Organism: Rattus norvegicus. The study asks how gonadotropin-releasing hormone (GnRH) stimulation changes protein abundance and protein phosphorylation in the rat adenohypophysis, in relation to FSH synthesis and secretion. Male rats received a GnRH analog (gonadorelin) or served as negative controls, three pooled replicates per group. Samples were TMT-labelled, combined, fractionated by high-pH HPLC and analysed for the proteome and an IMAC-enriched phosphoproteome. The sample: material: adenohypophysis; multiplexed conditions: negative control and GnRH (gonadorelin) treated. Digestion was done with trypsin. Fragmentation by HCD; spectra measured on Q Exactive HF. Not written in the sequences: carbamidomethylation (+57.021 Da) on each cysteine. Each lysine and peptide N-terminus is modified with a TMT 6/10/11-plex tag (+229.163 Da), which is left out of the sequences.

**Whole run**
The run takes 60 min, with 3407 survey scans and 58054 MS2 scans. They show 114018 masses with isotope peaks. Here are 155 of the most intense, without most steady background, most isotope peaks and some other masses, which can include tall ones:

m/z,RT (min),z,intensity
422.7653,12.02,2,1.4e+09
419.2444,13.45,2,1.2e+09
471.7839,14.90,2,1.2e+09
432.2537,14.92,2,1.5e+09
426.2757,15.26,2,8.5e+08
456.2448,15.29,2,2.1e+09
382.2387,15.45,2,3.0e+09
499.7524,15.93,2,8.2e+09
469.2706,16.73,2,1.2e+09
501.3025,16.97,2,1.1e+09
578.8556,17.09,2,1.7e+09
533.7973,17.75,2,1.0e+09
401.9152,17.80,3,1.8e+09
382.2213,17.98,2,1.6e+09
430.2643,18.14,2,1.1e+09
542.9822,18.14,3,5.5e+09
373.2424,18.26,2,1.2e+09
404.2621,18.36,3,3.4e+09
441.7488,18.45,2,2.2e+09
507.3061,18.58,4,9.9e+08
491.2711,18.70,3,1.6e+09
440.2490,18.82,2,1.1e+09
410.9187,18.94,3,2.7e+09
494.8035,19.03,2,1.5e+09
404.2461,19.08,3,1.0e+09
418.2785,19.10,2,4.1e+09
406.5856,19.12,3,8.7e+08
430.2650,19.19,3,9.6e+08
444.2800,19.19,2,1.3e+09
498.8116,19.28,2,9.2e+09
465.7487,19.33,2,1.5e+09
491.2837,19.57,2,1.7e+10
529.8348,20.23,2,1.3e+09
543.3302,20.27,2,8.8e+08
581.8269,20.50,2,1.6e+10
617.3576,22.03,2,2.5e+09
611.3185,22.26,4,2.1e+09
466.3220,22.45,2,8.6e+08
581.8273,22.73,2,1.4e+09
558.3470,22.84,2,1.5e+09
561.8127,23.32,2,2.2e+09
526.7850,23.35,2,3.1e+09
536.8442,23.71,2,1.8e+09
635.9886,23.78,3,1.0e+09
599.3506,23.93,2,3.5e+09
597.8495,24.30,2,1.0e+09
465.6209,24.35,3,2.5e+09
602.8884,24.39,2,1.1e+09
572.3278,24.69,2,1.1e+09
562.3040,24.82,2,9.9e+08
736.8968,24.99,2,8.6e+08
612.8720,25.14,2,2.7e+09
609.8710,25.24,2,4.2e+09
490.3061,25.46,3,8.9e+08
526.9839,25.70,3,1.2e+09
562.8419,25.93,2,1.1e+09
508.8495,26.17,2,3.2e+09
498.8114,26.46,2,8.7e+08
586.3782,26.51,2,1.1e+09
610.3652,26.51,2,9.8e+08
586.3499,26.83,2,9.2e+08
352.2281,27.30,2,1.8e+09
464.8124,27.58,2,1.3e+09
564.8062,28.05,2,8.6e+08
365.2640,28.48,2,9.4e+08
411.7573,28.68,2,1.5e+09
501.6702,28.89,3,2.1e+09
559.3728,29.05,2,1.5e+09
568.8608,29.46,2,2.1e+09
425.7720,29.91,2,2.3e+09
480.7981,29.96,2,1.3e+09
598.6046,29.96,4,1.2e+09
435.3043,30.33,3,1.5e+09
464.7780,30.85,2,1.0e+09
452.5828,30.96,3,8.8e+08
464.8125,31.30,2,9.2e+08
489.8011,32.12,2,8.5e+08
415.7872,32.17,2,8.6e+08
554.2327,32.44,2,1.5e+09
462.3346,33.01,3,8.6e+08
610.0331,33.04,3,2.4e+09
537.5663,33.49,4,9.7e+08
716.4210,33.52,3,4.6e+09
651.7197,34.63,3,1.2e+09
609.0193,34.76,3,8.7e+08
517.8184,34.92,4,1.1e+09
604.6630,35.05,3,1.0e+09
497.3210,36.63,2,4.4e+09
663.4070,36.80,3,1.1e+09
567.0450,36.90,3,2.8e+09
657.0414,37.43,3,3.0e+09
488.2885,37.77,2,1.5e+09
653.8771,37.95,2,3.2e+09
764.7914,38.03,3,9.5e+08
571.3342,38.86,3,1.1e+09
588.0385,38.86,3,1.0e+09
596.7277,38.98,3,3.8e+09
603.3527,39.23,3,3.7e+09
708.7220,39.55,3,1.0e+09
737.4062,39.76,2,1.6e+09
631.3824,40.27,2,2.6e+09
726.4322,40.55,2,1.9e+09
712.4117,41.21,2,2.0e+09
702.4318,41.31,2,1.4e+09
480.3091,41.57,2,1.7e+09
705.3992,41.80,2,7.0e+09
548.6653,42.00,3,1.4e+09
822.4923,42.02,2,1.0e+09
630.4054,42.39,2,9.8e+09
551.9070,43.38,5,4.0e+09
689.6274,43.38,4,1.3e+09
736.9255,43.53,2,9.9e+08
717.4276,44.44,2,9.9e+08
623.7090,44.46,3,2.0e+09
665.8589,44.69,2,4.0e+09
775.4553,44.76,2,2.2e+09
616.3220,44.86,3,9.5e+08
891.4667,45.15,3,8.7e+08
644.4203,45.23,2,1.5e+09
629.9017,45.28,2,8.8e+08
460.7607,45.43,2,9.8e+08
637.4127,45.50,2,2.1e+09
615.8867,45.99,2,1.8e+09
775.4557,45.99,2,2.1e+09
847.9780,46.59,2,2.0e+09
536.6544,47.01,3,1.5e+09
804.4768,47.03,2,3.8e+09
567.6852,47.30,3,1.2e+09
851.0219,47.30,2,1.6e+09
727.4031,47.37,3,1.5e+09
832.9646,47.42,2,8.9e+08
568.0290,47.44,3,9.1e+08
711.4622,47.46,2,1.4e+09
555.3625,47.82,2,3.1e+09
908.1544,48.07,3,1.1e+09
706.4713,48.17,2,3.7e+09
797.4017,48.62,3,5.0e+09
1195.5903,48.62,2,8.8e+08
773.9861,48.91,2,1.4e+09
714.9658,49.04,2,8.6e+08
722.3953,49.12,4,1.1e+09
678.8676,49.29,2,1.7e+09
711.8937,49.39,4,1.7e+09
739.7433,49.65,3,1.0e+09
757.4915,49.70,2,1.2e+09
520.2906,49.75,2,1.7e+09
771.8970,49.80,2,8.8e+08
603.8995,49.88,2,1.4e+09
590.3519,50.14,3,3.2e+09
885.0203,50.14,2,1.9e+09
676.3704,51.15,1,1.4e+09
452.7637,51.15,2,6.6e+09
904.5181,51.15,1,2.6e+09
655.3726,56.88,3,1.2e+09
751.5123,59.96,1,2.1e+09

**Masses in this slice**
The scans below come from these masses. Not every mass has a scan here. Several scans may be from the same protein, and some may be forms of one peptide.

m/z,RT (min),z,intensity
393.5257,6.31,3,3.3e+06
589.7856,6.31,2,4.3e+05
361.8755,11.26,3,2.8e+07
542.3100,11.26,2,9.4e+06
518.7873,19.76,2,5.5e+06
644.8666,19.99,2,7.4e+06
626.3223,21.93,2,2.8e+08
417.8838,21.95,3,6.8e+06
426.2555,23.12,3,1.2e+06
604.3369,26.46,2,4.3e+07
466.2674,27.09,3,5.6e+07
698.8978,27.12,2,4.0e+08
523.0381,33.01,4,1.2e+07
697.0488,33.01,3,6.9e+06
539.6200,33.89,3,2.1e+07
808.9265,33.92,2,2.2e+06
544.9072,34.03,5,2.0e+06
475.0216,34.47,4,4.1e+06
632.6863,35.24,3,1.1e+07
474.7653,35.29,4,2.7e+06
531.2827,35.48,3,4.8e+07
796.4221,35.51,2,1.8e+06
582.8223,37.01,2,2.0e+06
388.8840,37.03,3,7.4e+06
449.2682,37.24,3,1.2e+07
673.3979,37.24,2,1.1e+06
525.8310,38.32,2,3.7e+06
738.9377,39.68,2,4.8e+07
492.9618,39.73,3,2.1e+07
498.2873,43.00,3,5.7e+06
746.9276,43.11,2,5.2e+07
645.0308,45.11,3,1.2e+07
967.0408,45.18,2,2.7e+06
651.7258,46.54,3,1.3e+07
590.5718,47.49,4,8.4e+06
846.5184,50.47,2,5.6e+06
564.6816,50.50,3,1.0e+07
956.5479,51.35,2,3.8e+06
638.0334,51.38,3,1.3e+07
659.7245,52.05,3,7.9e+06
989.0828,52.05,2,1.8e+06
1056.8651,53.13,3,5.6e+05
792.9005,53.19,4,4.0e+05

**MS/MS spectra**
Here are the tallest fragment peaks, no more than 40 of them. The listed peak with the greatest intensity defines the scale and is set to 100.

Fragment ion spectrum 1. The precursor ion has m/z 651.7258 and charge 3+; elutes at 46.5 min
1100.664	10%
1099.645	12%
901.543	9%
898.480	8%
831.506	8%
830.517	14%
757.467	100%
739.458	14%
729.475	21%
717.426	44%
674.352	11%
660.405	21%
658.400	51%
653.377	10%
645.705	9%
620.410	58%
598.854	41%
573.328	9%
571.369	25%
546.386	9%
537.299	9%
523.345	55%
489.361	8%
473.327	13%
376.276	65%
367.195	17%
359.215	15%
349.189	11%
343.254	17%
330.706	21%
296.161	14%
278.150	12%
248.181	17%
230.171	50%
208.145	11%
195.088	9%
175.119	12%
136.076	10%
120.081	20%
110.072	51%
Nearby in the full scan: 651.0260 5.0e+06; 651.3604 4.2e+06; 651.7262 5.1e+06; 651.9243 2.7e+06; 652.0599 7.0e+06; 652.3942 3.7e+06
Labelled peaks: y_1 (376.276), y_2 (523.345), y_3 (660.405), y_3++ (330.706), y_4 (717.426), y_4++ (359.215), y_5 (830.517), y_6 (901.543), y_8 (1099.645), y_9++ (598.854), b_1 (343.254), b_3 (571.369), b_4 (658.400), b_5 (757.467), b_5-H2O (739.458), a_5 (729.475), GH internal (195.088), PPT-H2O internal (278.150), PPT internal (296.161), PPTA internal (367.195), imm H (110.072), imm F (120.081), cleaved tag (230.171)
Best match: LLDSVPPTAIGHFK (high)
Source protein: Nucleolar RNA helicase 2 (Ddx21, Q3B8Q1)

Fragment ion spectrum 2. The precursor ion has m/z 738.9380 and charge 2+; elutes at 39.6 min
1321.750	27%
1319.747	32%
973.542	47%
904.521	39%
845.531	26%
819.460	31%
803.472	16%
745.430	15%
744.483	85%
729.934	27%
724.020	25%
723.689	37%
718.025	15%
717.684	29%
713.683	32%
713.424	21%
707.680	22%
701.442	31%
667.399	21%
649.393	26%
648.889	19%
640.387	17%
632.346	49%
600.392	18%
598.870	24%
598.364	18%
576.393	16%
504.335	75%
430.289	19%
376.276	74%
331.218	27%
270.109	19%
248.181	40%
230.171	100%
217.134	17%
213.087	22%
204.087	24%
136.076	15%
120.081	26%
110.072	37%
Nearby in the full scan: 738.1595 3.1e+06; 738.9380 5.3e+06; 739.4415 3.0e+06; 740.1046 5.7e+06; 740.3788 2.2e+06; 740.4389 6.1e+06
Labelled peaks: y_1 (376.276), y_2 (504.335), y_5 (845.531), b_1 (331.218), b_2 (430.289), b_4 (632.346), b_5 (745.430), b_7 (973.542), prec-H2O++ (729.934), cleaved tag (230.171)
Best match: TVSDLIDQK (high)
Source protein: Eukaryotic translation initiation factor 3 subunit L (Eif3l, A0A8I5ZLD0)

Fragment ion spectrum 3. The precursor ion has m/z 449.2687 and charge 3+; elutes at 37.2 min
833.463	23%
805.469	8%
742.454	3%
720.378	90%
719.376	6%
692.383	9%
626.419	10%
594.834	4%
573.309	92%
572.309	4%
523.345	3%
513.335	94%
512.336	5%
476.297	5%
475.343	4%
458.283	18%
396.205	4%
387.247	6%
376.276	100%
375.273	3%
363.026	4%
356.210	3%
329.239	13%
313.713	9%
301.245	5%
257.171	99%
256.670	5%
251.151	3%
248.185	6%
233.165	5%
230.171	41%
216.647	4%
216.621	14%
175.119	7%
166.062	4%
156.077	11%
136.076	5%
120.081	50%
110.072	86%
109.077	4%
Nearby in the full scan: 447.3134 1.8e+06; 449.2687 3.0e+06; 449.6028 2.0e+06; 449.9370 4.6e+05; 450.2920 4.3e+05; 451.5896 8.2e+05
Labelled peaks: y_1 (376.276), y_2 (513.335), y_2++ (257.171), y_3 (626.419), y_3++ (313.713), y_4++ (387.247), b_1 (329.239), b_2 (458.283), b_3 (573.309), b_4 (720.378), b_5 (833.463), a_1 (301.245), a_4 (692.383), a_5 (805.469), IH internal (251.151), imm H (110.072), imm F (120.081), cleaved tag (230.171)
Best match: VEN(deam)FIHK (high)
Source protein: Phosphatidylinositol transfer protein alpha isoform (Pitpna, P16446)

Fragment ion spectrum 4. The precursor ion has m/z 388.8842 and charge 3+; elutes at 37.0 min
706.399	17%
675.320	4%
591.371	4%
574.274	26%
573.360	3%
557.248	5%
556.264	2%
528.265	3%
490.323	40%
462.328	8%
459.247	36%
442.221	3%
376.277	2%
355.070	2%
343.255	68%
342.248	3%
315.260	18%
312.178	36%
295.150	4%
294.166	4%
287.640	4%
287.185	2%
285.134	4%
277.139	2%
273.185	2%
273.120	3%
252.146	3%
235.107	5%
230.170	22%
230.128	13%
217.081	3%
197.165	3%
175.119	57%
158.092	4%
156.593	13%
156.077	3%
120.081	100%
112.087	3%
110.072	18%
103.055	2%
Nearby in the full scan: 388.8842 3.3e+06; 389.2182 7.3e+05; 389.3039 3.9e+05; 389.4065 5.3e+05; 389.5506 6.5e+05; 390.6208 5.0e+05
Labelled peaks: y_1 (175.119), y_2 (312.178), y_2++ (156.593), y_3 (459.247), y_3++ (230.128), y_4 (574.274), y_4++ (287.640), y_5 (675.320), b_1 (343.255), b_2 (490.323), b_3 (591.371), b_4 (706.399), y_1-NH3 (158.092), y_2-H2O (294.166), y_2-NH3 (295.150), y_3-NH3 (442.221), y_4-H2O (556.264), y_4-NH3 (557.248), b_3-H2O (573.360), a_1 (315.260), a_2 (462.328), TN(deam) internal (217.081), FH internal (285.134), imm H (110.072), imm R-NH3 (112.087), imm F (120.081), cleaved tag (230.170)
Best match: LFTN(deam)FHR (high)
Source protein: Phosphatidylinositol transfer protein alpha isoform (Pitpna, P16446)

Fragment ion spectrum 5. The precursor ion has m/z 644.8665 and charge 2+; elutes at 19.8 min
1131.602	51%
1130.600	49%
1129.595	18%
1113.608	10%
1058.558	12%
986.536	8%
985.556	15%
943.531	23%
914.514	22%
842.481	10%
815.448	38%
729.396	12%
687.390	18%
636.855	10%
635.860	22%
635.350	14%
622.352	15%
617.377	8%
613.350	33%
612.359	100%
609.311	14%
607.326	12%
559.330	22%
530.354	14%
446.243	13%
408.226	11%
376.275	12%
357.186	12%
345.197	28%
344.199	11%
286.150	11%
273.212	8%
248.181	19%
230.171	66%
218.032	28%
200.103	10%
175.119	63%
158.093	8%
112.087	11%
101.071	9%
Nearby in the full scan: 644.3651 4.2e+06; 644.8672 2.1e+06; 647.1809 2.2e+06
Labelled peaks: y_1 (175.119), y_6 (729.396), y_7 (842.481), y_8 (943.531), b_1 (345.197), b_2 (446.243), b_3 (559.330), b_4 (687.390), b_5 (815.448), b_6 (914.514), b_7 (985.556), b_8 (1113.608), y_1-NH3 (158.093), y_2-NH3 (286.150), y_3-NH3 (357.186), prec-H2O++ (635.350), prec-NH3++ (635.860), imm Q (101.071), imm R-NH3 (112.087), cleaved tag (230.171)
Best match: DTIQQVAQR picked at isotope +1 (high)
Source protein: Oxidation resistance protein 1 (Oxr1, Q4V8B0)

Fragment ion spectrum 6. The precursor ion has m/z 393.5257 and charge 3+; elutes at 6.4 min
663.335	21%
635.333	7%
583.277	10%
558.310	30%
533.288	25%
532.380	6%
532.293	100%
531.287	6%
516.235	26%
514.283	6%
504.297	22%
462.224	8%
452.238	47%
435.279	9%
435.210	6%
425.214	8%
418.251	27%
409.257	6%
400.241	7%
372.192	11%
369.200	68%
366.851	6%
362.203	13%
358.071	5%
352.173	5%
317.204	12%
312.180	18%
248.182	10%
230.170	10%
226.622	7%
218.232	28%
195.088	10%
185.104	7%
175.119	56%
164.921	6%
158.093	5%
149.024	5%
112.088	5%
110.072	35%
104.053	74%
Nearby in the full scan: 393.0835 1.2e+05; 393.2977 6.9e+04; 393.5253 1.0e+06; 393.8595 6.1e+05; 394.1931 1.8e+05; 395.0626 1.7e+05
Labelled peaks: y_1 (175.119), y_2 (312.180), y_3 (369.200), y_3++ (185.104), y_4 (516.235), b_1 (317.204), b_2 (418.251), b_3 (532.293), b_4 (663.335), y_1-NH3 (158.093), y_3-NH3 (352.173), y_4-CH4SO (452.238), y_5-CH4SO (583.277), b_2-H2O (400.241), b_3-H2O (514.283), a_3 (504.297), prec-CH4SO+++ (372.192), GH internal (195.088), imm M (104.053), imm H (110.072), imm R-NH3 (112.088), cleaved tag (230.170)
Best match: STNMM(ox)GHR (high)
Source protein: Translocation protein SEC62 (Sec62, Q7TP42)

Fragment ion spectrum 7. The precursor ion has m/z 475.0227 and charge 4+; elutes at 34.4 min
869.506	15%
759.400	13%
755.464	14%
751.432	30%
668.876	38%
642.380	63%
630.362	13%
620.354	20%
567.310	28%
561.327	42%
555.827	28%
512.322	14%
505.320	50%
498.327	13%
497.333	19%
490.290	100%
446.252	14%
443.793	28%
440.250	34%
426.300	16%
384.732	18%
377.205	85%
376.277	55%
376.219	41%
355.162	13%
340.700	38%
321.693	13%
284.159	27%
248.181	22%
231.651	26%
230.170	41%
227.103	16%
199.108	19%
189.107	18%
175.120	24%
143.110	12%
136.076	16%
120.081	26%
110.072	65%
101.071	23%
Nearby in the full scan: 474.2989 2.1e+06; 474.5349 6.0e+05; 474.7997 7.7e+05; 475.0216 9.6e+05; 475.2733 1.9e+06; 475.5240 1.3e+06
Labelled peaks: y_1 (376.277), y_2 (505.320), y_3 (642.380), y_3++ (321.693), y_4 (755.464), y_5 (869.506), y_8++ (555.827), y_9++ (620.354), y_10++ (668.876), y_10+++ (446.252), b_1 (377.205), b_2 (490.290), b_3 (561.327), b_3-CH4SO (497.333), PE-CO internal (199.108), PE internal (227.103), APEG internal (355.162), imm H (110.072), cleaved tag (230.170)
Best match: M(ox)LAPEGALNIHEK (high)
Source protein: Phosphatidylinositol transfer protein alpha isoform (Pitpna, P16446)

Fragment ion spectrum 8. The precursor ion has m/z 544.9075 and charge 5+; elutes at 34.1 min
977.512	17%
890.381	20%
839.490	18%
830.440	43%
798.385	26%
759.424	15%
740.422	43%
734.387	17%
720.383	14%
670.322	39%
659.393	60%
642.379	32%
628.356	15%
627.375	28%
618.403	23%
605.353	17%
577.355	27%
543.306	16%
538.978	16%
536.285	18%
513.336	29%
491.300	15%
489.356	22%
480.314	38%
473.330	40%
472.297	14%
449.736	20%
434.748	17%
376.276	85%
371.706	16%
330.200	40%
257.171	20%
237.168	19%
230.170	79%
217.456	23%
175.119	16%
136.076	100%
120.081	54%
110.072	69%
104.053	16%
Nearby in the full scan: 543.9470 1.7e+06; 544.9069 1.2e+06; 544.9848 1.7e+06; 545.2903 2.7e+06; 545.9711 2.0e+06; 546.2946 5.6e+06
Labelled peaks: y_1 (376.276), y_2 (513.336), y_2++ (257.171), y_11++ (734.387), b_2 (472.297), b_4 (759.424), b_6++ (627.375), imm H (110.072), cleaved tag (230.170)
Best match: IETWHKPDLGTQEN(deam)VHK (low) or IETWHKPDLGTQ(deam)ENVHK (very low)
Too few site-determining ions to place the modification firmly.
Source protein: Phosphatidylinositol transfer protein alpha isoform (Pitpna, P16446), if the peptide is right

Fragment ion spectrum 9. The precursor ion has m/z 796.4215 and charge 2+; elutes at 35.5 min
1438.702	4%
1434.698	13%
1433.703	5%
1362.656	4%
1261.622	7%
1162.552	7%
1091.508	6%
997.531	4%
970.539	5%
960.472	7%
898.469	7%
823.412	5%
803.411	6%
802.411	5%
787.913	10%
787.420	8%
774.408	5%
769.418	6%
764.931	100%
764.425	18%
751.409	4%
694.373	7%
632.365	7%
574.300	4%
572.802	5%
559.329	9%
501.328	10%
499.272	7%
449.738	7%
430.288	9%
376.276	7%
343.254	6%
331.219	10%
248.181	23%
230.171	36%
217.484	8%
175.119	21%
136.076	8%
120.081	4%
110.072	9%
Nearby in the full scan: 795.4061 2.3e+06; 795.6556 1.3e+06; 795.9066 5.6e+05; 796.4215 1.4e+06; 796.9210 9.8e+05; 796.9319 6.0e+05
Labelled peaks: y_1 (175.119), y_5 (694.373), y_6 (823.412), y_7 (960.472), y_8 (1091.508), y_9 (1162.552), y_10 (1261.622), b_1 (331.219), b_2 (430.288), b_3 (501.328), b_4 (632.365), b_5 (769.418), b_6 (898.469), b_6++ (449.738), b_7 (997.531), b_7++ (499.272), b_8++ (572.802), b_5-H2O (751.409), prec-H2O++ (787.420), prec-NH3++ (787.913), imm H (110.072), imm F (120.081), cleaved tag (230.171)
Best match: TVAMHEVFLCR (high)
Source protein: Sorting nexin (Snx6, F7FPM8)

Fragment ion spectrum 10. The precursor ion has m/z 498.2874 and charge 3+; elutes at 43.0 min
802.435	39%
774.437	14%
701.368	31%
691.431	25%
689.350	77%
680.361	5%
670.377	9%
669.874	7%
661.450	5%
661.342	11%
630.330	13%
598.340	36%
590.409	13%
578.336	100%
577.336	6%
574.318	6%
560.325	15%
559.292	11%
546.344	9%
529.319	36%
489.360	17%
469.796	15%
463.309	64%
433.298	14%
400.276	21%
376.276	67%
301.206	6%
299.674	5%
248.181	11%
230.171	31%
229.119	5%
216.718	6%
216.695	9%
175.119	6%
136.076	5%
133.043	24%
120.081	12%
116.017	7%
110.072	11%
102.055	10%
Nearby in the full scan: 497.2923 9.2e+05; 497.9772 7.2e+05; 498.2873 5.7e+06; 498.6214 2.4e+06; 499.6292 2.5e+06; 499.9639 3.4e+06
Labelled peaks: y_1 (376.276), y_2 (463.309), y_3 (578.336), b_1 (301.206), b_2 (400.276), b_3 (529.319), b_4 (689.350), b_5 (802.435), y_3-H2O (560.325), a_5 (774.437), VE internal (229.119), imm E (102.055), imm C(cam) (133.043), cleaved tag (230.171)
Best match: AVECLLDSK (high)
Source protein: Translocation protein SEC62 (Sec62, Q7TP42)

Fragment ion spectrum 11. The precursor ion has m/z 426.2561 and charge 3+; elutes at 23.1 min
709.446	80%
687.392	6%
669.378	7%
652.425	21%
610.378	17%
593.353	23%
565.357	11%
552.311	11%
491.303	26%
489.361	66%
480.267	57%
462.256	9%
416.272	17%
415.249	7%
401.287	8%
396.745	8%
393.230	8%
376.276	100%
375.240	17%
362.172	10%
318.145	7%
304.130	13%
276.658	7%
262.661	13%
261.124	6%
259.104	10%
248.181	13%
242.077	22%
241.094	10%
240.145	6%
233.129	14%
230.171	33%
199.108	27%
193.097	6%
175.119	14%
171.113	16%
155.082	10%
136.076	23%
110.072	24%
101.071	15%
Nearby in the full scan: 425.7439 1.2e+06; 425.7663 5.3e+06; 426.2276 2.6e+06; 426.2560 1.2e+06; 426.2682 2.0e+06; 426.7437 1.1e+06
Labelled peaks: y_1 (376.276), y_2 (491.303), b_2 (416.272), b_5 (687.392), b_5-H2O (669.378), cleaved tag (230.171)
Best match: SVPSSVDK (high)
Source protein: Islet cell autoantigen 1 (Ica1, Q63054)

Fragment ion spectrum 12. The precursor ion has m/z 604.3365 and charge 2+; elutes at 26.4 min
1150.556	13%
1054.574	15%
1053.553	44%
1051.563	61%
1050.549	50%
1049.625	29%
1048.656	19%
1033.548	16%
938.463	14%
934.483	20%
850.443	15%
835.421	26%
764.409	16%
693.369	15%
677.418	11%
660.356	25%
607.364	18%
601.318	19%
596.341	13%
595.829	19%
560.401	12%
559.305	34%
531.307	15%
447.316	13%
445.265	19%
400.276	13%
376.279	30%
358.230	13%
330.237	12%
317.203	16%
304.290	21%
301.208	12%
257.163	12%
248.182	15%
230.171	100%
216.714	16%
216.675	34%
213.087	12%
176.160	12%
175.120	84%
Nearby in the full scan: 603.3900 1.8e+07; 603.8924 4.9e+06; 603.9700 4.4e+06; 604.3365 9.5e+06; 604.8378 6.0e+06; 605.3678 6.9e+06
Labelled peaks: y_1 (175.120), y_5 (607.364), y_7 (850.443), b_1 (358.230), b_3 (601.318), b_5 (835.421), b_6 (934.483), b_7 (1033.548), y_2-NH3 (257.163), a_1 (330.237), prec-NH3++ (595.829), cleaved tag (230.171)
Best match: QNEFSVVR (low)
Source protein: Sorting nexin (Snx6, F7FPM8), if the peptide is right

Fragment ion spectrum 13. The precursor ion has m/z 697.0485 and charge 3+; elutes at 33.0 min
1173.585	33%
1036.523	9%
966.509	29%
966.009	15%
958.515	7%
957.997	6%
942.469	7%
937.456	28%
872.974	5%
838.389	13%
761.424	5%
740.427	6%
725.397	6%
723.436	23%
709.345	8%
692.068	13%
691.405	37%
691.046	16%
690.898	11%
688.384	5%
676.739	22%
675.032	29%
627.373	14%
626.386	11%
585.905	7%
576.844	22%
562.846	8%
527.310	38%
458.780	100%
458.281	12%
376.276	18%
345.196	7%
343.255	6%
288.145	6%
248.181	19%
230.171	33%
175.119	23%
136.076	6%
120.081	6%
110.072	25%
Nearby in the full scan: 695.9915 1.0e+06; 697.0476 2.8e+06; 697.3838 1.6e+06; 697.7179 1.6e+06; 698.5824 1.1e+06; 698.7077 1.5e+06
Labelled peaks: y_1 (175.119), y_5 (709.345), y_6 (838.389), y_7 (937.456), y_8 (1036.523), y_9 (1173.585), y_12++ (872.974), b_1 (345.196), b_4++ (458.780), b_5++ (527.310), b_6++ (576.844), b_8++ (690.898), b_9++ (740.427), prec-H2O+++ (691.046), imm H (110.072), imm F (120.081), cleaved tag (230.171)
Best match: DKVDHVVEVCFQR (high)
Source protein: Cullin-4A (Cul4a, B2RYJ3)

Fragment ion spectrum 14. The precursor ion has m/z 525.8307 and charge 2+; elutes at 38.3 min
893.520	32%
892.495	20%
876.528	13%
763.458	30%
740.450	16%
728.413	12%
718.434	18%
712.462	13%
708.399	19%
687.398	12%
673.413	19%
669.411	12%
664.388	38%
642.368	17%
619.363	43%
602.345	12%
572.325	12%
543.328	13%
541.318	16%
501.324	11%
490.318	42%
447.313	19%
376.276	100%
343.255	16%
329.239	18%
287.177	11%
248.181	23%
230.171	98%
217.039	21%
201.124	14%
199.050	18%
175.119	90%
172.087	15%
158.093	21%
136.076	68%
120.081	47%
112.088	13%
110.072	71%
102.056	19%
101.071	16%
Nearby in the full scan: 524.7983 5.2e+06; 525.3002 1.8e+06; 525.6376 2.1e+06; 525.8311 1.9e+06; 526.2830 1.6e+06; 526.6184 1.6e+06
Labelled peaks: y_1 (175.119), y_6 (708.399), b_1 (343.255), b_3 (501.324), b_4 (664.388), b_5 (763.458), y_1-NH3 (158.093), imm R-NH3 (112.088), imm Y (136.076), cleaved tag (230.171)
Best match: ISAYVLR (very low) or LSAYVLR (very low)
These differ only by I and L, which have the same mass.
Source protein: PNMA family member 2 (Pnma2, D4A068), if the peptide is right

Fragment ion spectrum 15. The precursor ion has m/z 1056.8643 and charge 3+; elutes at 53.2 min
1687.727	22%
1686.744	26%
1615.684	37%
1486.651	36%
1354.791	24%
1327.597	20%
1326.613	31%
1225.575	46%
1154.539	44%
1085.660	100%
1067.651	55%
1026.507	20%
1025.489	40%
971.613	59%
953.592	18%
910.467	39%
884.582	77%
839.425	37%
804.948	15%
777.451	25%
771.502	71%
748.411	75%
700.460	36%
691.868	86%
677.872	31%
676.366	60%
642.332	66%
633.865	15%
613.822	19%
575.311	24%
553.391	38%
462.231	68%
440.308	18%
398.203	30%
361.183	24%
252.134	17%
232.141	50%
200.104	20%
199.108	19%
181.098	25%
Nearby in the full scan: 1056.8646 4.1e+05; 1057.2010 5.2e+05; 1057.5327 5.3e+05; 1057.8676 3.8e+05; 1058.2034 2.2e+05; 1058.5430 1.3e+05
Labelled peaks: y_2 (232.141), y_3 (361.183), y_3++ (181.098), y_4 (462.231), y_5 (575.311), y_6 (676.366), y_7 (839.425), y_8 (910.467), y_9 (1025.489), y_10 (1154.539), y_11 (1225.575), y_12 (1326.613), y_13 (1486.651), y_14 (1615.684), y_15 (1686.744), b_2 (440.308), b_3 (553.391), b_4 (700.460), b_5 (771.502), b_6 (884.582), b_7 (971.613), b_8 (1085.660), b_11 (1354.791), b_7-H2O (953.592), b_8-H2O (1067.651), PT internal (199.108), AQ internal (200.104), PTAQ internal (398.203)
Best match: PIIFALSNPTAQAECTAEDAYTLTEGR (high)
Source protein: Malic enzyme (Me2, A0A0G2K502)

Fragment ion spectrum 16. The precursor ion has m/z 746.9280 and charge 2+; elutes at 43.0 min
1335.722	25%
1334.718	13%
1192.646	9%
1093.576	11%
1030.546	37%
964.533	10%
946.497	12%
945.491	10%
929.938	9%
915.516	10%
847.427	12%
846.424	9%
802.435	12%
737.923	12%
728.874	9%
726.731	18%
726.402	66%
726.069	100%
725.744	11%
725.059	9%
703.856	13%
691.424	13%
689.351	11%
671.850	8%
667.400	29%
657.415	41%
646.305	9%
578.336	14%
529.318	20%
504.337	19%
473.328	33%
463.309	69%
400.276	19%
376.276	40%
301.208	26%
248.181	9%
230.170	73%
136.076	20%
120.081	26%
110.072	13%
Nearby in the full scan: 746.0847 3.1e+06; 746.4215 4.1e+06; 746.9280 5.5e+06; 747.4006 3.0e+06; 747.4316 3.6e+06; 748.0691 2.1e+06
The same neutral mass as scan 10, in a different charge state and at about the same time. Recurring here: that scan's b_1, b_2, b_3, b_4, b_5, y_1, y_2 and y_3.
Labelled peaks: y_1 (376.276), y_2 (463.309), y_3 (578.336), y_4 (691.424), y_6 (964.533), y_7 (1093.576), y_8 (1192.646), b_1 (301.208), b_2 (400.276), b_3 (529.318), b_4 (689.351), b_5 (802.435), b_6 (915.516), b_7 (1030.546), prec-H2O++ (737.923), cleaved tag (230.170)
Best match: AVECLLDSK (high)
Source protein: Translocation protein SEC62 (Sec62, Q7TP42)

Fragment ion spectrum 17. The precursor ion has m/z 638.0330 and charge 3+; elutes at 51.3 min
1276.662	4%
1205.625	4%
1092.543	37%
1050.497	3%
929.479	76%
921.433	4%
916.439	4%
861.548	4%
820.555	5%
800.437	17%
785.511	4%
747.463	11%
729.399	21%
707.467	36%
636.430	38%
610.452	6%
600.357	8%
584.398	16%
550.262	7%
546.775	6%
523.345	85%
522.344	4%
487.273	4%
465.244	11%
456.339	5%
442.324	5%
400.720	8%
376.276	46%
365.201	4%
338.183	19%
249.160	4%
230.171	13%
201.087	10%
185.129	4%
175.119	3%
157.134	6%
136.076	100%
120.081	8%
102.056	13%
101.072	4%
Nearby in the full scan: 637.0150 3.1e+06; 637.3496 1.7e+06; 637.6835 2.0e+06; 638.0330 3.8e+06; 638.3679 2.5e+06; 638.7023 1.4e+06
Labelled peaks: y_1 (376.276), y_2 (523.345), y_3 (636.430), y_4 (707.467), y_5 (820.555), b_2 (487.273), b_3 (600.357), b_4 (729.399), b_5 (800.437), b_6 (929.479), b_7 (1092.543), b_8 (1205.625), b_9 (1276.662), LA-CO internal (157.134), LA internal (185.129), EA internal (201.087), imm Q (101.072), imm E (102.056), imm F (120.081), imm Y (136.076), cleaved tag (230.171)
Best match: QELEAEYLAIFK (high)
Source protein: Sorting nexin (Snx6, F7FPM8)

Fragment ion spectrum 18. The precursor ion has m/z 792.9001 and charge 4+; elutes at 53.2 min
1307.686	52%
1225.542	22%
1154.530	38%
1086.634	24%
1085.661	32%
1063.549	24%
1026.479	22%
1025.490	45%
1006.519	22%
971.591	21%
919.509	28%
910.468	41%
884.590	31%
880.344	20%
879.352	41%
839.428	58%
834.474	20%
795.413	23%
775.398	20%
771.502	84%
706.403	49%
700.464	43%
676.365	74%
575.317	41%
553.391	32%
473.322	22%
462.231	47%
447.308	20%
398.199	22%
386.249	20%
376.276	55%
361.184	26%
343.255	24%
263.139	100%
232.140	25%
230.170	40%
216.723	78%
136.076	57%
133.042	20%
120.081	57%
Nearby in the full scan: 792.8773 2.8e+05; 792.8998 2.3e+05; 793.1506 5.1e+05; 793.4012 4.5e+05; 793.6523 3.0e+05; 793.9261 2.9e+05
Same neutral mass as scan 15, at another charge and at about the same time. Recurring here: that scan's y_3, y_4, y_5, y_6, y_7, y_8, y_9 and y_10.
Labelled peaks: y_2 (232.140), y_3 (361.184), y_4 (462.231), y_5 (575.317), y_6 (676.365), y_7 (839.428), y_8 (910.468), y_9 (1025.490), y_10 (1154.530), b_3 (553.391), b_4 (700.464), b_5 (771.502), b_6 (884.590), b_8 (1085.661), imm F (120.081), imm C(cam) (133.042), imm Y (136.076), cleaved tag (230.170)
Best match: PIIFALSNPTAQAECTAEDAYTLTEGR (high)
Source protein: Malic enzyme (Me2, A0A0G2K502)

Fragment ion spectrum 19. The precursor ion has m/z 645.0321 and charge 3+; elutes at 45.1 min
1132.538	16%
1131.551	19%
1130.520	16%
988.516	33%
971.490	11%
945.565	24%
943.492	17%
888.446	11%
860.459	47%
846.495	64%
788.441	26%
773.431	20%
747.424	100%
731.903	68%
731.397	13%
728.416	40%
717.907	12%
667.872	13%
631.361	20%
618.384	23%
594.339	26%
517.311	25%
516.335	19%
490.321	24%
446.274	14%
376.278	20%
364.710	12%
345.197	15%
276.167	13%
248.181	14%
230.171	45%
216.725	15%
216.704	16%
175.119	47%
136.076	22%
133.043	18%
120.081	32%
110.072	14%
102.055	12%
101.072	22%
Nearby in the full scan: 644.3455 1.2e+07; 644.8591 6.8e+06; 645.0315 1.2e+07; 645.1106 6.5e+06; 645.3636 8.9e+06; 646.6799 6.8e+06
Labelled peaks: y_1 (175.119), y_2 (276.167), y_4 (446.274), y_5 (517.311), y_7 (773.431), y_8 (860.459), y_9 (988.516), b_2 (490.321), b_3 (618.384), b_4 (747.424), b_5 (846.495), b_6 (945.565), y_9-NH3 (971.490), imm Q (101.072), imm E (102.055), imm F (120.081), cleaved tag (230.171)
Best match: FIQEVVQSQQAAVTR (high)
Source protein: Rho guanine nucleotide exchange factor 1 (Arhgef1, Q9Z1I6)

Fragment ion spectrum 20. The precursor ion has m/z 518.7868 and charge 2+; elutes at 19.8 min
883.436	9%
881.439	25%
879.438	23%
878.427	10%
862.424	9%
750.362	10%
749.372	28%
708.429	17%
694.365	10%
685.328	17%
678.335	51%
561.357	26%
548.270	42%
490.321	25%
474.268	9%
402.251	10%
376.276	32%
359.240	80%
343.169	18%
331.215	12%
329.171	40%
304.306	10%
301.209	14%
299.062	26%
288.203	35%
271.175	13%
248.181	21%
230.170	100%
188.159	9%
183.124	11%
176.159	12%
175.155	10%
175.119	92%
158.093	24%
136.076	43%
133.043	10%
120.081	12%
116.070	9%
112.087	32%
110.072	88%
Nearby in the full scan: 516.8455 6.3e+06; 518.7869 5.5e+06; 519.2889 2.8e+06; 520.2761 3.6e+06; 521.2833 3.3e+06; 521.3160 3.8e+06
Labelled peaks: y_1 (175.119), y_2 (288.203), y_3 (359.240), y_4 (474.268), b_1 (331.215), b_4 (678.335), b_5 (749.372), y_1-NH3 (158.093), y_2-NH3 (271.175), imm R-NH3 (112.087), cleaved tag (230.170)
Best match: TMTN(deam)ALR (high)
Source protein: 26S proteasome non-ATPase regulatory subunit 3 (Psmd3, A6HIT6)

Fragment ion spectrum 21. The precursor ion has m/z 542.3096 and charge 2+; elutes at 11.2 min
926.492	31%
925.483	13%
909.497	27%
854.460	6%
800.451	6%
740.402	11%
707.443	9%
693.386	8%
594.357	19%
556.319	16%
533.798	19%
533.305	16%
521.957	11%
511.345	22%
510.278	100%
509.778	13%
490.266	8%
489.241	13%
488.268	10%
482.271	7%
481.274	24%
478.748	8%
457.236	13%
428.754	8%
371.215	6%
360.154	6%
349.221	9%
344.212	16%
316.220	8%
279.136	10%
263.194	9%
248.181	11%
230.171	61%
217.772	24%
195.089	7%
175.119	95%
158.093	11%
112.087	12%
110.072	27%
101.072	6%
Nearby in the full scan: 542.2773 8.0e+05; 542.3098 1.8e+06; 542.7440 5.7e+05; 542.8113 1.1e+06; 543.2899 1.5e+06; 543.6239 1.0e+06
Labelled peaks: y_1 (175.119), y_4 (490.266), y_6 (740.402), b_1 (344.212), b_2 (481.274), b_3 (594.357), b_4 (707.443), b_6 (909.497), y_1-NH3 (158.093), y_3-NH3 (360.154), a_1 (316.220), prec-H2O++ (533.305), prec-NH3++ (533.798), imm H (110.072), imm R-NH3 (112.087), cleaved tag (230.171)
Best match: NHIISDR (high)
Source protein: Cullin-4A (Cul4a, B2RYJ3)

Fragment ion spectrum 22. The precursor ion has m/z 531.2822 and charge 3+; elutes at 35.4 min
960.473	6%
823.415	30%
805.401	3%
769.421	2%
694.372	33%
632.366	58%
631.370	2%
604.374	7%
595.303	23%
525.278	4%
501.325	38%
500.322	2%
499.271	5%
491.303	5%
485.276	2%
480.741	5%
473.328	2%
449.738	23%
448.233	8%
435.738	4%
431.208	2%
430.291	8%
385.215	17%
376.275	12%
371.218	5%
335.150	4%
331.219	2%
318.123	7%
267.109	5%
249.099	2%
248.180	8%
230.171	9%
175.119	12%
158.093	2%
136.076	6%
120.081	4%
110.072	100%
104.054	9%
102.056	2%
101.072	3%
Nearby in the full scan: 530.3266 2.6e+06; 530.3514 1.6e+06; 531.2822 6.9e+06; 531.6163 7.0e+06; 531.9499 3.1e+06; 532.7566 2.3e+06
The same neutral mass as scan 9, in a different charge state and at about the same time. Recurring here: scan 9's b_4, b_5, b_6++, b_7++, y_1, y_5, y_6 and y_7.
Labelled peaks: y_1 (175.119), y_2 (335.150), y_3 (448.233), y_4 (595.303), y_5 (694.372), y_6 (823.415), y_7 (960.473), y_7++ (480.741), b_1 (331.219), b_2 (430.291), b_3 (501.325), b_4 (632.366), b_5 (769.421), b_5++ (385.215), b_6++ (449.738), b_7++ (499.271), y_1-NH3 (158.093), y_2-NH3 (318.123), y_3-NH3 (431.208), y_6-H2O (805.401), a_3 (473.328), a_4 (604.374), prec-H2O+++ (525.278), HE-H2O internal (249.099), HE internal (267.109), imm E (102.056), imm M (104.054), imm H (110.072), imm F (120.081), cleaved tag (230.171)
Best match: TVAMHEVFLCR (high)
Source protein: Sorting nexin (Snx6, F7FPM8)

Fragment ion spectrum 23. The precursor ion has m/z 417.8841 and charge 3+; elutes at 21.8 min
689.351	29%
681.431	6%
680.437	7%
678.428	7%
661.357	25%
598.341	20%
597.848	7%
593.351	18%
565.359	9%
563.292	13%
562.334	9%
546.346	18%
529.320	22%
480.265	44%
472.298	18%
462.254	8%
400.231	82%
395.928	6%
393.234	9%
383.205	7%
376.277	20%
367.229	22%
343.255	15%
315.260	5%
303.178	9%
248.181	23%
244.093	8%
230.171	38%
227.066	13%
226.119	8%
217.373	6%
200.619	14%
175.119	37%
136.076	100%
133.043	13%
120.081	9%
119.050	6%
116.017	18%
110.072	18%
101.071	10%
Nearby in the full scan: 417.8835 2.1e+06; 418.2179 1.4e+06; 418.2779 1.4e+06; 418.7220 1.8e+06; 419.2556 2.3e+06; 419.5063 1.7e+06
Labelled peaks: y_1 (175.119), y_2 (303.178), y_3 (400.231), y_3++ (200.619), y_4 (563.292), b_1 (343.255), b_2 (472.298), b_3 (529.320), b_4 (689.351), y_3-NH3 (383.205), a_1 (315.260), a_4 (661.357), PQ internal (226.119), imm Q (101.071), imm C(cam) (133.043), imm Y (136.076), cleaved tag (230.171)
Best match: LEGCYPQR (high)
Source protein: Tetraspanin (Tspan6, A0A8I6A7Q5)

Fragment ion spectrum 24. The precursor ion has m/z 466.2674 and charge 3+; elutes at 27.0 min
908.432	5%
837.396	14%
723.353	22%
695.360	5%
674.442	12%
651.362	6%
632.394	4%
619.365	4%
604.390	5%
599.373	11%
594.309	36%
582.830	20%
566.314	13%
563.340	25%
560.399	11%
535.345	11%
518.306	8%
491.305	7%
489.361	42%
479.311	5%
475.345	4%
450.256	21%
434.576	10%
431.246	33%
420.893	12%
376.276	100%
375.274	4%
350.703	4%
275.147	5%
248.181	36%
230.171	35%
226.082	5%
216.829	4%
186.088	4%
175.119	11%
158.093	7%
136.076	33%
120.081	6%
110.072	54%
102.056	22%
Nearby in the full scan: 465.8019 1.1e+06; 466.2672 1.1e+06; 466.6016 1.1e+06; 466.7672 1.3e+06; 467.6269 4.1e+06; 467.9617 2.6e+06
Labelled peaks: y_1 (376.276), y_2 (489.361), y_3 (560.399), y_4 (674.442), b_2 (431.246), b_3 (594.309), b_4 (723.353), b_5 (837.396), b_6 (908.432), a_3 (566.314), a_4 (695.360), NA-CO internal (158.093), NA internal (186.088), imm E (102.056), imm Y (136.076), cleaved tag (230.171)
Best match: SNYENALK (high)
Source protein: Tetraspanin (Tspan6, A0A8I6A7Q5)

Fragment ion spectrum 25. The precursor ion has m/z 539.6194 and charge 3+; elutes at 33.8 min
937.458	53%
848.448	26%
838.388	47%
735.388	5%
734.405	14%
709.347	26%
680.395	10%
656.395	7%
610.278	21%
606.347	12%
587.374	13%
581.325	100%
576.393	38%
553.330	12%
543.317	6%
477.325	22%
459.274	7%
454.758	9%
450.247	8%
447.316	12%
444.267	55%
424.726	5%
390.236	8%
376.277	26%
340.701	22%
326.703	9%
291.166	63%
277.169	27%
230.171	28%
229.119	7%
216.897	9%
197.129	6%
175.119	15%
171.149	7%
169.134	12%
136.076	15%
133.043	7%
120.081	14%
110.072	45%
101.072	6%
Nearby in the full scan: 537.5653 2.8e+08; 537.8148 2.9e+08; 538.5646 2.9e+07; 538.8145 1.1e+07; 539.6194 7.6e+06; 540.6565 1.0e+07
Compared with scan 13, this peptide measures about 472.29 Da lighter. Shared peaks include that scan's y_1, y_5, y_6 and y_7. Moved by the same mass, divided by the ion's charge: scan 13's b_5++ to 291.166 (b_3++ here), b_6++ to 340.701 (b_4++ here), b_8++ to 454.758 (b_6++ here).
Labelled peaks: y_1 (175.119), y_3 (450.247), y_4 (610.278), y_5 (709.347), y_6 (838.388), y_7 (937.458), b_2 (444.267), b_3 (581.325), b_3++ (291.166), b_4 (680.395), b_4++ (340.701), b_5++ (390.236), b_6++ (454.758), a_3 (553.330), VE internal (229.119), imm Q (101.072), imm H (110.072), imm F (120.081), imm C(cam) (133.043), cleaved tag (230.171)
Best match: VDHVVEVCFQR (high)
Source protein: Cullin-4A (Cul4a, B2RYJ3)

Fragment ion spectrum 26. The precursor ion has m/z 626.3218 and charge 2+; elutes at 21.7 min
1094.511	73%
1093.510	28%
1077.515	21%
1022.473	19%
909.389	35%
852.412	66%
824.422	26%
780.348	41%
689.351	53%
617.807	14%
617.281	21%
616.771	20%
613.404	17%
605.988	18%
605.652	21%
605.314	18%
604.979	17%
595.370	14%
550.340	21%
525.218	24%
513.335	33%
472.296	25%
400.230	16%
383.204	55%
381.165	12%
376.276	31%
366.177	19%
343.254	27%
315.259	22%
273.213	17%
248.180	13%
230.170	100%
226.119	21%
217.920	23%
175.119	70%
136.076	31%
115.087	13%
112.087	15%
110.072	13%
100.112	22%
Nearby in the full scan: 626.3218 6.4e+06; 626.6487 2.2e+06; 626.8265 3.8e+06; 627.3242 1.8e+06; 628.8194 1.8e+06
Same neutral mass as scan 23, at another charge and at about the same time. Recurring here: scan 23's b_1, b_2, b_4, y_1 and y_3.
Labelled peaks: y_1 (175.119), y_3 (400.230), y_6 (780.348), y_7 (909.389), b_1 (343.254), b_2 (472.296), b_4 (689.351), b_5 (852.412), b_7 (1077.515), y_3-NH3 (383.204), a_1 (315.259), a_5 (824.422), prec-NH3++ (617.807), PQ internal (226.119), imm R-NH3 (112.087), imm Y (136.076), cleaved tag (230.170)
Best match: LEGCYPQR (high)
Source protein: Tetraspanin (Tspan6, A0A8I6A7Q5)

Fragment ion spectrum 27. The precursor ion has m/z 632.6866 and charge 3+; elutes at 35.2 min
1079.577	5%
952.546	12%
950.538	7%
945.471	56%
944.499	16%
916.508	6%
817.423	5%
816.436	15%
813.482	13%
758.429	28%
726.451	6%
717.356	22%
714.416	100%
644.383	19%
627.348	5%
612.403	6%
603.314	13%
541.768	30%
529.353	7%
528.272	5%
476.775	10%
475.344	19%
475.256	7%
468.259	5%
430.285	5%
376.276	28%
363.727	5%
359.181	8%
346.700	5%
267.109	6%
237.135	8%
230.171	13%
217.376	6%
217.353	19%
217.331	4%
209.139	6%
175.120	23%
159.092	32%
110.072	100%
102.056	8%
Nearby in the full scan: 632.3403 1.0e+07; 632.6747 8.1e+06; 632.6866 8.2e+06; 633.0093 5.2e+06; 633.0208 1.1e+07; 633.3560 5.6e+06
Labelled peaks: y_1 (376.276), y_2 (475.344), y_3 (612.403), y_4 (726.451), y_4++ (363.727), y_6 (952.546), y_6++ (476.775), b_2 (430.285), b_3 (529.353), b_4 (644.383), b_5 (758.429), b_6 (944.499), y_6-NH3++ (468.259), a_6 (916.508), HV-CO internal (209.139), HV internal (237.135), imm E (102.056), imm H (110.072), imm W (159.092), cleaved tag (230.171)
Best match: SIVDNWPENHVK (high)
Source protein: Malic enzyme (Me2, A0A0G2K502)
Probable co-eluting peptide: NMQNVEHVPLTLDR/3 at m/z 632.34, with y_1 (175.120), b_2 (475.256), b_3 (603.314), y_6 (714.416), b_4 (717.356), y_7 (813.482), b_6 (945.471), y_8 (950.538)

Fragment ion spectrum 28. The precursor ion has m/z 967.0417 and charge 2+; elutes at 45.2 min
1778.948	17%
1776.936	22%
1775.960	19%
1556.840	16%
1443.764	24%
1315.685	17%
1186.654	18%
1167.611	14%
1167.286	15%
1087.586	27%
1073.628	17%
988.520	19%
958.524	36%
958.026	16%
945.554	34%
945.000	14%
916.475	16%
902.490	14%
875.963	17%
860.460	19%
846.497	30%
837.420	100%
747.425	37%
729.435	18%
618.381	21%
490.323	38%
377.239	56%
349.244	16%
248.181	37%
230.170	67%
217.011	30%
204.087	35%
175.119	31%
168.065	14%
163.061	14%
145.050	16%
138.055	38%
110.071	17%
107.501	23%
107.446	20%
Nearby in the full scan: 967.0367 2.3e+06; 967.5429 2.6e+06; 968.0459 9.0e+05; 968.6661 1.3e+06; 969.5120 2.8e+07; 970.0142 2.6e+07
The same neutral mass as scan 19, at another charge and at about the same time. Recurring here: scan 19's b_2, b_3, b_4, b_5, b_6, y_1, y_8 and y_9.
Labelled peaks: y_1 (175.119), y_8 (860.460), y_9 (988.520), y_10 (1087.586), y_11 (1186.654), y_13 (1443.764), y_14 (1556.840), b_1 (377.239), b_2 (490.323), b_3 (618.381), b_4 (747.425), b_5 (846.497), b_6 (945.554), b_7 (1073.628), a_1 (349.244), prec-H2O++ (958.026), prec-NH3++ (958.524), cleaved tag (230.170)
Best match: FIQEVVQSQQAAVTR (high)
Source protein: Rho guanine nucleotide exchange factor 1 (Arhgef1, Q9Z1I6)

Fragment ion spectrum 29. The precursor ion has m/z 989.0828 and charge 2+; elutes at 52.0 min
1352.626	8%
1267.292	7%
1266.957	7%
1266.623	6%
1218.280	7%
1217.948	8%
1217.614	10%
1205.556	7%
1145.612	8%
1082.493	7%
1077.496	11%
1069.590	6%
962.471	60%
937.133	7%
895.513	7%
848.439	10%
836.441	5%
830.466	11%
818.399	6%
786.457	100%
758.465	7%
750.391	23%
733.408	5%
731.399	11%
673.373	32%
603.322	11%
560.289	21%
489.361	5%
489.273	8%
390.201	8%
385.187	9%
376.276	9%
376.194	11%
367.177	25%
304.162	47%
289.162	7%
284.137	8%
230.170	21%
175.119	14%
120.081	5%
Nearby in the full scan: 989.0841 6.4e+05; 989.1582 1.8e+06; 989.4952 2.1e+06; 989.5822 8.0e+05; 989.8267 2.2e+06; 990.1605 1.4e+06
Labelled peaks: y_1 (376.276), y_2 (489.361), y_12++ (758.465), b_5 (733.408), b_6 (848.439), b_9 (1145.612), cleaved tag (230.170)
Best match: TMTGLDTPVLMVIK (fairly high)
Source protein: Oxidation resistance protein 1 (Oxr1, Q4V8B0)
Probable co-eluting peptide: ASGDLLPWTVSEQFQDPDFGGLSGGR/3 at m/z 989.16, with y_1 (175.119), y_3 (289.162), y_4 (376.194), b_4 (560.289), y_7 (603.322), b_5 (673.373), y_8 (750.391), b_6 (786.457), y_10 (962.471), b_8 (1069.590), y_11 (1077.496), y_12 (1205.556), y_13 (1352.626)

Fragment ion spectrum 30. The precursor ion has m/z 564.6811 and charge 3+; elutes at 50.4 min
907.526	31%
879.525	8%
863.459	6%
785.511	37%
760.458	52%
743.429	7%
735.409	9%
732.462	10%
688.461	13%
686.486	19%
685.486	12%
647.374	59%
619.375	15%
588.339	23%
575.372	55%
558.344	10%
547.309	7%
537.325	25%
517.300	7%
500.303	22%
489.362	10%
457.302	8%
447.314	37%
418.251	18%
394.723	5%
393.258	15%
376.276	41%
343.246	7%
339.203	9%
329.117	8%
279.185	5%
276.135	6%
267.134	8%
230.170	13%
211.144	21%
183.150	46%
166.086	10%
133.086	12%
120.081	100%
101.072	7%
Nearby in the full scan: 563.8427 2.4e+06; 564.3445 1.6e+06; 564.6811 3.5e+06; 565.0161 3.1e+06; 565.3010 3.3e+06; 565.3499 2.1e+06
Labelled peaks: y_1 (376.276), y_2 (447.314), y_3 (575.372), y_4 (688.461), y_5 (785.511), y_5++ (393.258), b_3 (500.303), b_4 (647.374), b_5 (760.458), b_6 (907.526), y_3-NH3 (558.344), b_5-NH3 (743.429), a_4 (619.375), a_5 (732.462), a_6 (879.525), PI-CO internal (183.150), PI internal (211.144), PIQ internal (339.203), imm Q (101.072), imm F (120.081), cleaved tag (230.170)
Best match: GVNFLFPIQAK (high)
Source protein: Nucleolar RNA helicase 2 (Ddx21, Q3B8Q1)

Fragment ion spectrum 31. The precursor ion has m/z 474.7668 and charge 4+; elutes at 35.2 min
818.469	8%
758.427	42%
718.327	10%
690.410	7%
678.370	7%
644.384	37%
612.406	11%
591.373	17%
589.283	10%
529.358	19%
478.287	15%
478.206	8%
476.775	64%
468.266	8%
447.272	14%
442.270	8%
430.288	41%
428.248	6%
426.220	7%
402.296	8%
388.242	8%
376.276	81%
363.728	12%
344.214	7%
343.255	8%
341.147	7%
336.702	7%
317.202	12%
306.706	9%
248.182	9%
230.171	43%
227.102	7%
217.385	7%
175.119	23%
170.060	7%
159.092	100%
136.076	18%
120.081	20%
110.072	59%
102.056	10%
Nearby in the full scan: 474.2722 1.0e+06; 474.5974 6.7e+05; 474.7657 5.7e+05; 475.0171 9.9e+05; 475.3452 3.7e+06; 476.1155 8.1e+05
The same neutral mass as scan 27, at another charge and at about the same time. Recurring here: scan 27's b_2, b_3, b_4, b_5, y_1, y_3, y_4++ and y_6++.
Labelled peaks: y_1 (376.276), y_3 (612.406), y_3++ (306.706), y_4++ (363.728), y_5++ (428.248), y_6++ (476.775), b_1 (317.202), b_2 (430.288), b_3 (529.358), b_4 (644.384), b_5 (758.427), y_6-NH3++ (468.266), a_2 (402.296), PE internal (227.102), PEN internal (341.147), PENH internal (478.206), imm E (102.056), imm H (110.072), imm W (159.092), cleaved tag (230.171)
Best match: SIVDNWPENHVK (high)
Source protein: Malic enzyme (Me2, A0A0G2K502)
Probable co-eluting peptide: TFLLEYHNR/3 at m/z 474.60, with y_1 (175.119), y_3 (426.220), b_2 (478.287), y_4 (589.283), b_3 (591.373), y_5 (718.327)

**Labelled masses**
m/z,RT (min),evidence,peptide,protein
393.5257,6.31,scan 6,STNMM(ox)GHR,Sec62
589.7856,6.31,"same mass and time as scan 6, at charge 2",STNMM(ox)GHR,Sec62
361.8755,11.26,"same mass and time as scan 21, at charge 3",NHIISDR,Cul4a
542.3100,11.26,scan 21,NHIISDR,Cul4a
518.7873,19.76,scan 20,TMTN(deam)ALR,Psmd3
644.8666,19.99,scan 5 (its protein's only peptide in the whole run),DTIQQVAQR picked at isotope +1,Oxr1 (rests on one peptide)
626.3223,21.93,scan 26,LEGCYPQR,Tspan6
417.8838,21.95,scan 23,LEGCYPQR,Tspan6
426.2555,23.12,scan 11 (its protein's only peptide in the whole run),SVPSSVDK,Ica1 (rests on one peptide)
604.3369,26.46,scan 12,QNEFSVVR (uncertain),"Snx6, if the peptide is right"
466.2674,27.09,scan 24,SNYENALK,Tspan6
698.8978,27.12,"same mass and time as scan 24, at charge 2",SNYENALK,Tspan6
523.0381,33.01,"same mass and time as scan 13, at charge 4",DKVDHVVEVCFQR,Cul4a
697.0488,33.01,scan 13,DKVDHVVEVCFQR,Cul4a
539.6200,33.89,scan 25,VDHVVEVCFQR,Cul4a
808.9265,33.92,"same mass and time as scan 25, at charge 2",VDHVVEVCFQR,Cul4a
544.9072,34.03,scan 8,IETWHKPDLGTQEN(deam)VHK (uncertain),"Pitpna, if the peptide is right"
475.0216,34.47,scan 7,M(ox)LAPEGALNIHEK,Pitpna
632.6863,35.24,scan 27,SIVDNWPENHVK,Me2
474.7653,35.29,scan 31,SIVDNWPENHVK,Me2
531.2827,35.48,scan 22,TVAMHEVFLCR,Snx6
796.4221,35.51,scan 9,TVAMHEVFLCR,Snx6
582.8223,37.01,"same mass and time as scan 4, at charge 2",LFTN(deam)FHR,Pitpna
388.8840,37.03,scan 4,LFTN(deam)FHR,Pitpna
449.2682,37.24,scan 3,VEN(deam)FIHK,Pitpna
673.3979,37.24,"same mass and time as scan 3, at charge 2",VEN(deam)FIHK,Pitpna
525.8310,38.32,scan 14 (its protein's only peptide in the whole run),ISAYVLR (only a guess),"Pnma2, if the peptide is right (rests on one peptide)"
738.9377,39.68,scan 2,TVSDLIDQK,Eif3l
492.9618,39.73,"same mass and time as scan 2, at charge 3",TVSDLIDQK,Eif3l
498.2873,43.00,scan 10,AVECLLDSK,Sec62
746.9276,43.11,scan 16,AVECLLDSK,Sec62
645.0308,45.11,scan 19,FIQEVVQSQQAAVTR,Arhgef1
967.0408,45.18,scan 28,FIQEVVQSQQAAVTR,Arhgef1
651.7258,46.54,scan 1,LLDSVPPTAIGHFK,Ddx21
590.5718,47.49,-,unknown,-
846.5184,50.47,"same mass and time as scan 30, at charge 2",GVNFLFPIQAK,Ddx21
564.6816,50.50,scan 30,GVNFLFPIQAK,Ddx21
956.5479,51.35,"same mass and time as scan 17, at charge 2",QELEAEYLAIFK,Snx6
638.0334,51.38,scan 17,QELEAEYLAIFK,Snx6
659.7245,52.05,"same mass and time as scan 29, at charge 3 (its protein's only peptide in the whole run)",TMTGLDTPVLMVIK,Oxr1 (rests on one peptide)
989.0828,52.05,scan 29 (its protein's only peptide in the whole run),TMTGLDTPVLMVIK,Oxr1 (rests on one peptide)
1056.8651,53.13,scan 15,PIIFALSNPTAQAECTAEDAYTLTEGR,Me2
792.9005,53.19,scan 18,PIIFALSNPTAQAECTAEDAYTLTEGR,Me2

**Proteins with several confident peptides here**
- Scans 1 and 30: 2 peptides of Nucleolar RNA helicase 2 (Ddx21, Q3B8Q1). These scans cover residues 201-211 and 578-591 of its 782 residues.
- Scans 3, 4 and 7: 3 peptides of Phosphatidylinositol transfer protein alpha isoform (Pitpna, P16446). These scans cover residues 75-87, 210-216 and 221-227 of its 271 residues. Scan 8 may belong here too.
- Scans 5 and 29: 2 peptides of Oxidation resistance protein 1 (Oxr1, Q4V8B0). These scans cover residues 512-520 and 720-733 of its 839 residues.
- Scans 6, 10 and 16: 2 peptides of Translocation protein SEC62 (Sec62, Q7TP42). These scans cover residues 243-250 and 259-267 of its 605 residues.
- Scans 9, 17 and 22: 2 peptides of Sorting nexin (Snx6, F7FPM8). These scans cover residues 135-146 and 148-158 of its 414 residues. Scan 12 may belong here too.
- Scans 13, 21 and 25: 3 peptides of Cullin-4A (Cul4a, B2RYJ3). These scans cover residues 180-186 and 370-382 of its 759 residues.
- Scans 15, 18, 27 and 31: 2 peptides of Malic enzyme (Me2, A0A0G2K502). These scans cover residues 159-170 and 428-454 of its 598 residues.
- Scans 23, 24 and 26: 2 peptides of Tetraspanin (Tspan6, A0A8I6A7Q5). These scans cover residues 124-131 and 180-187 of its 245 residues.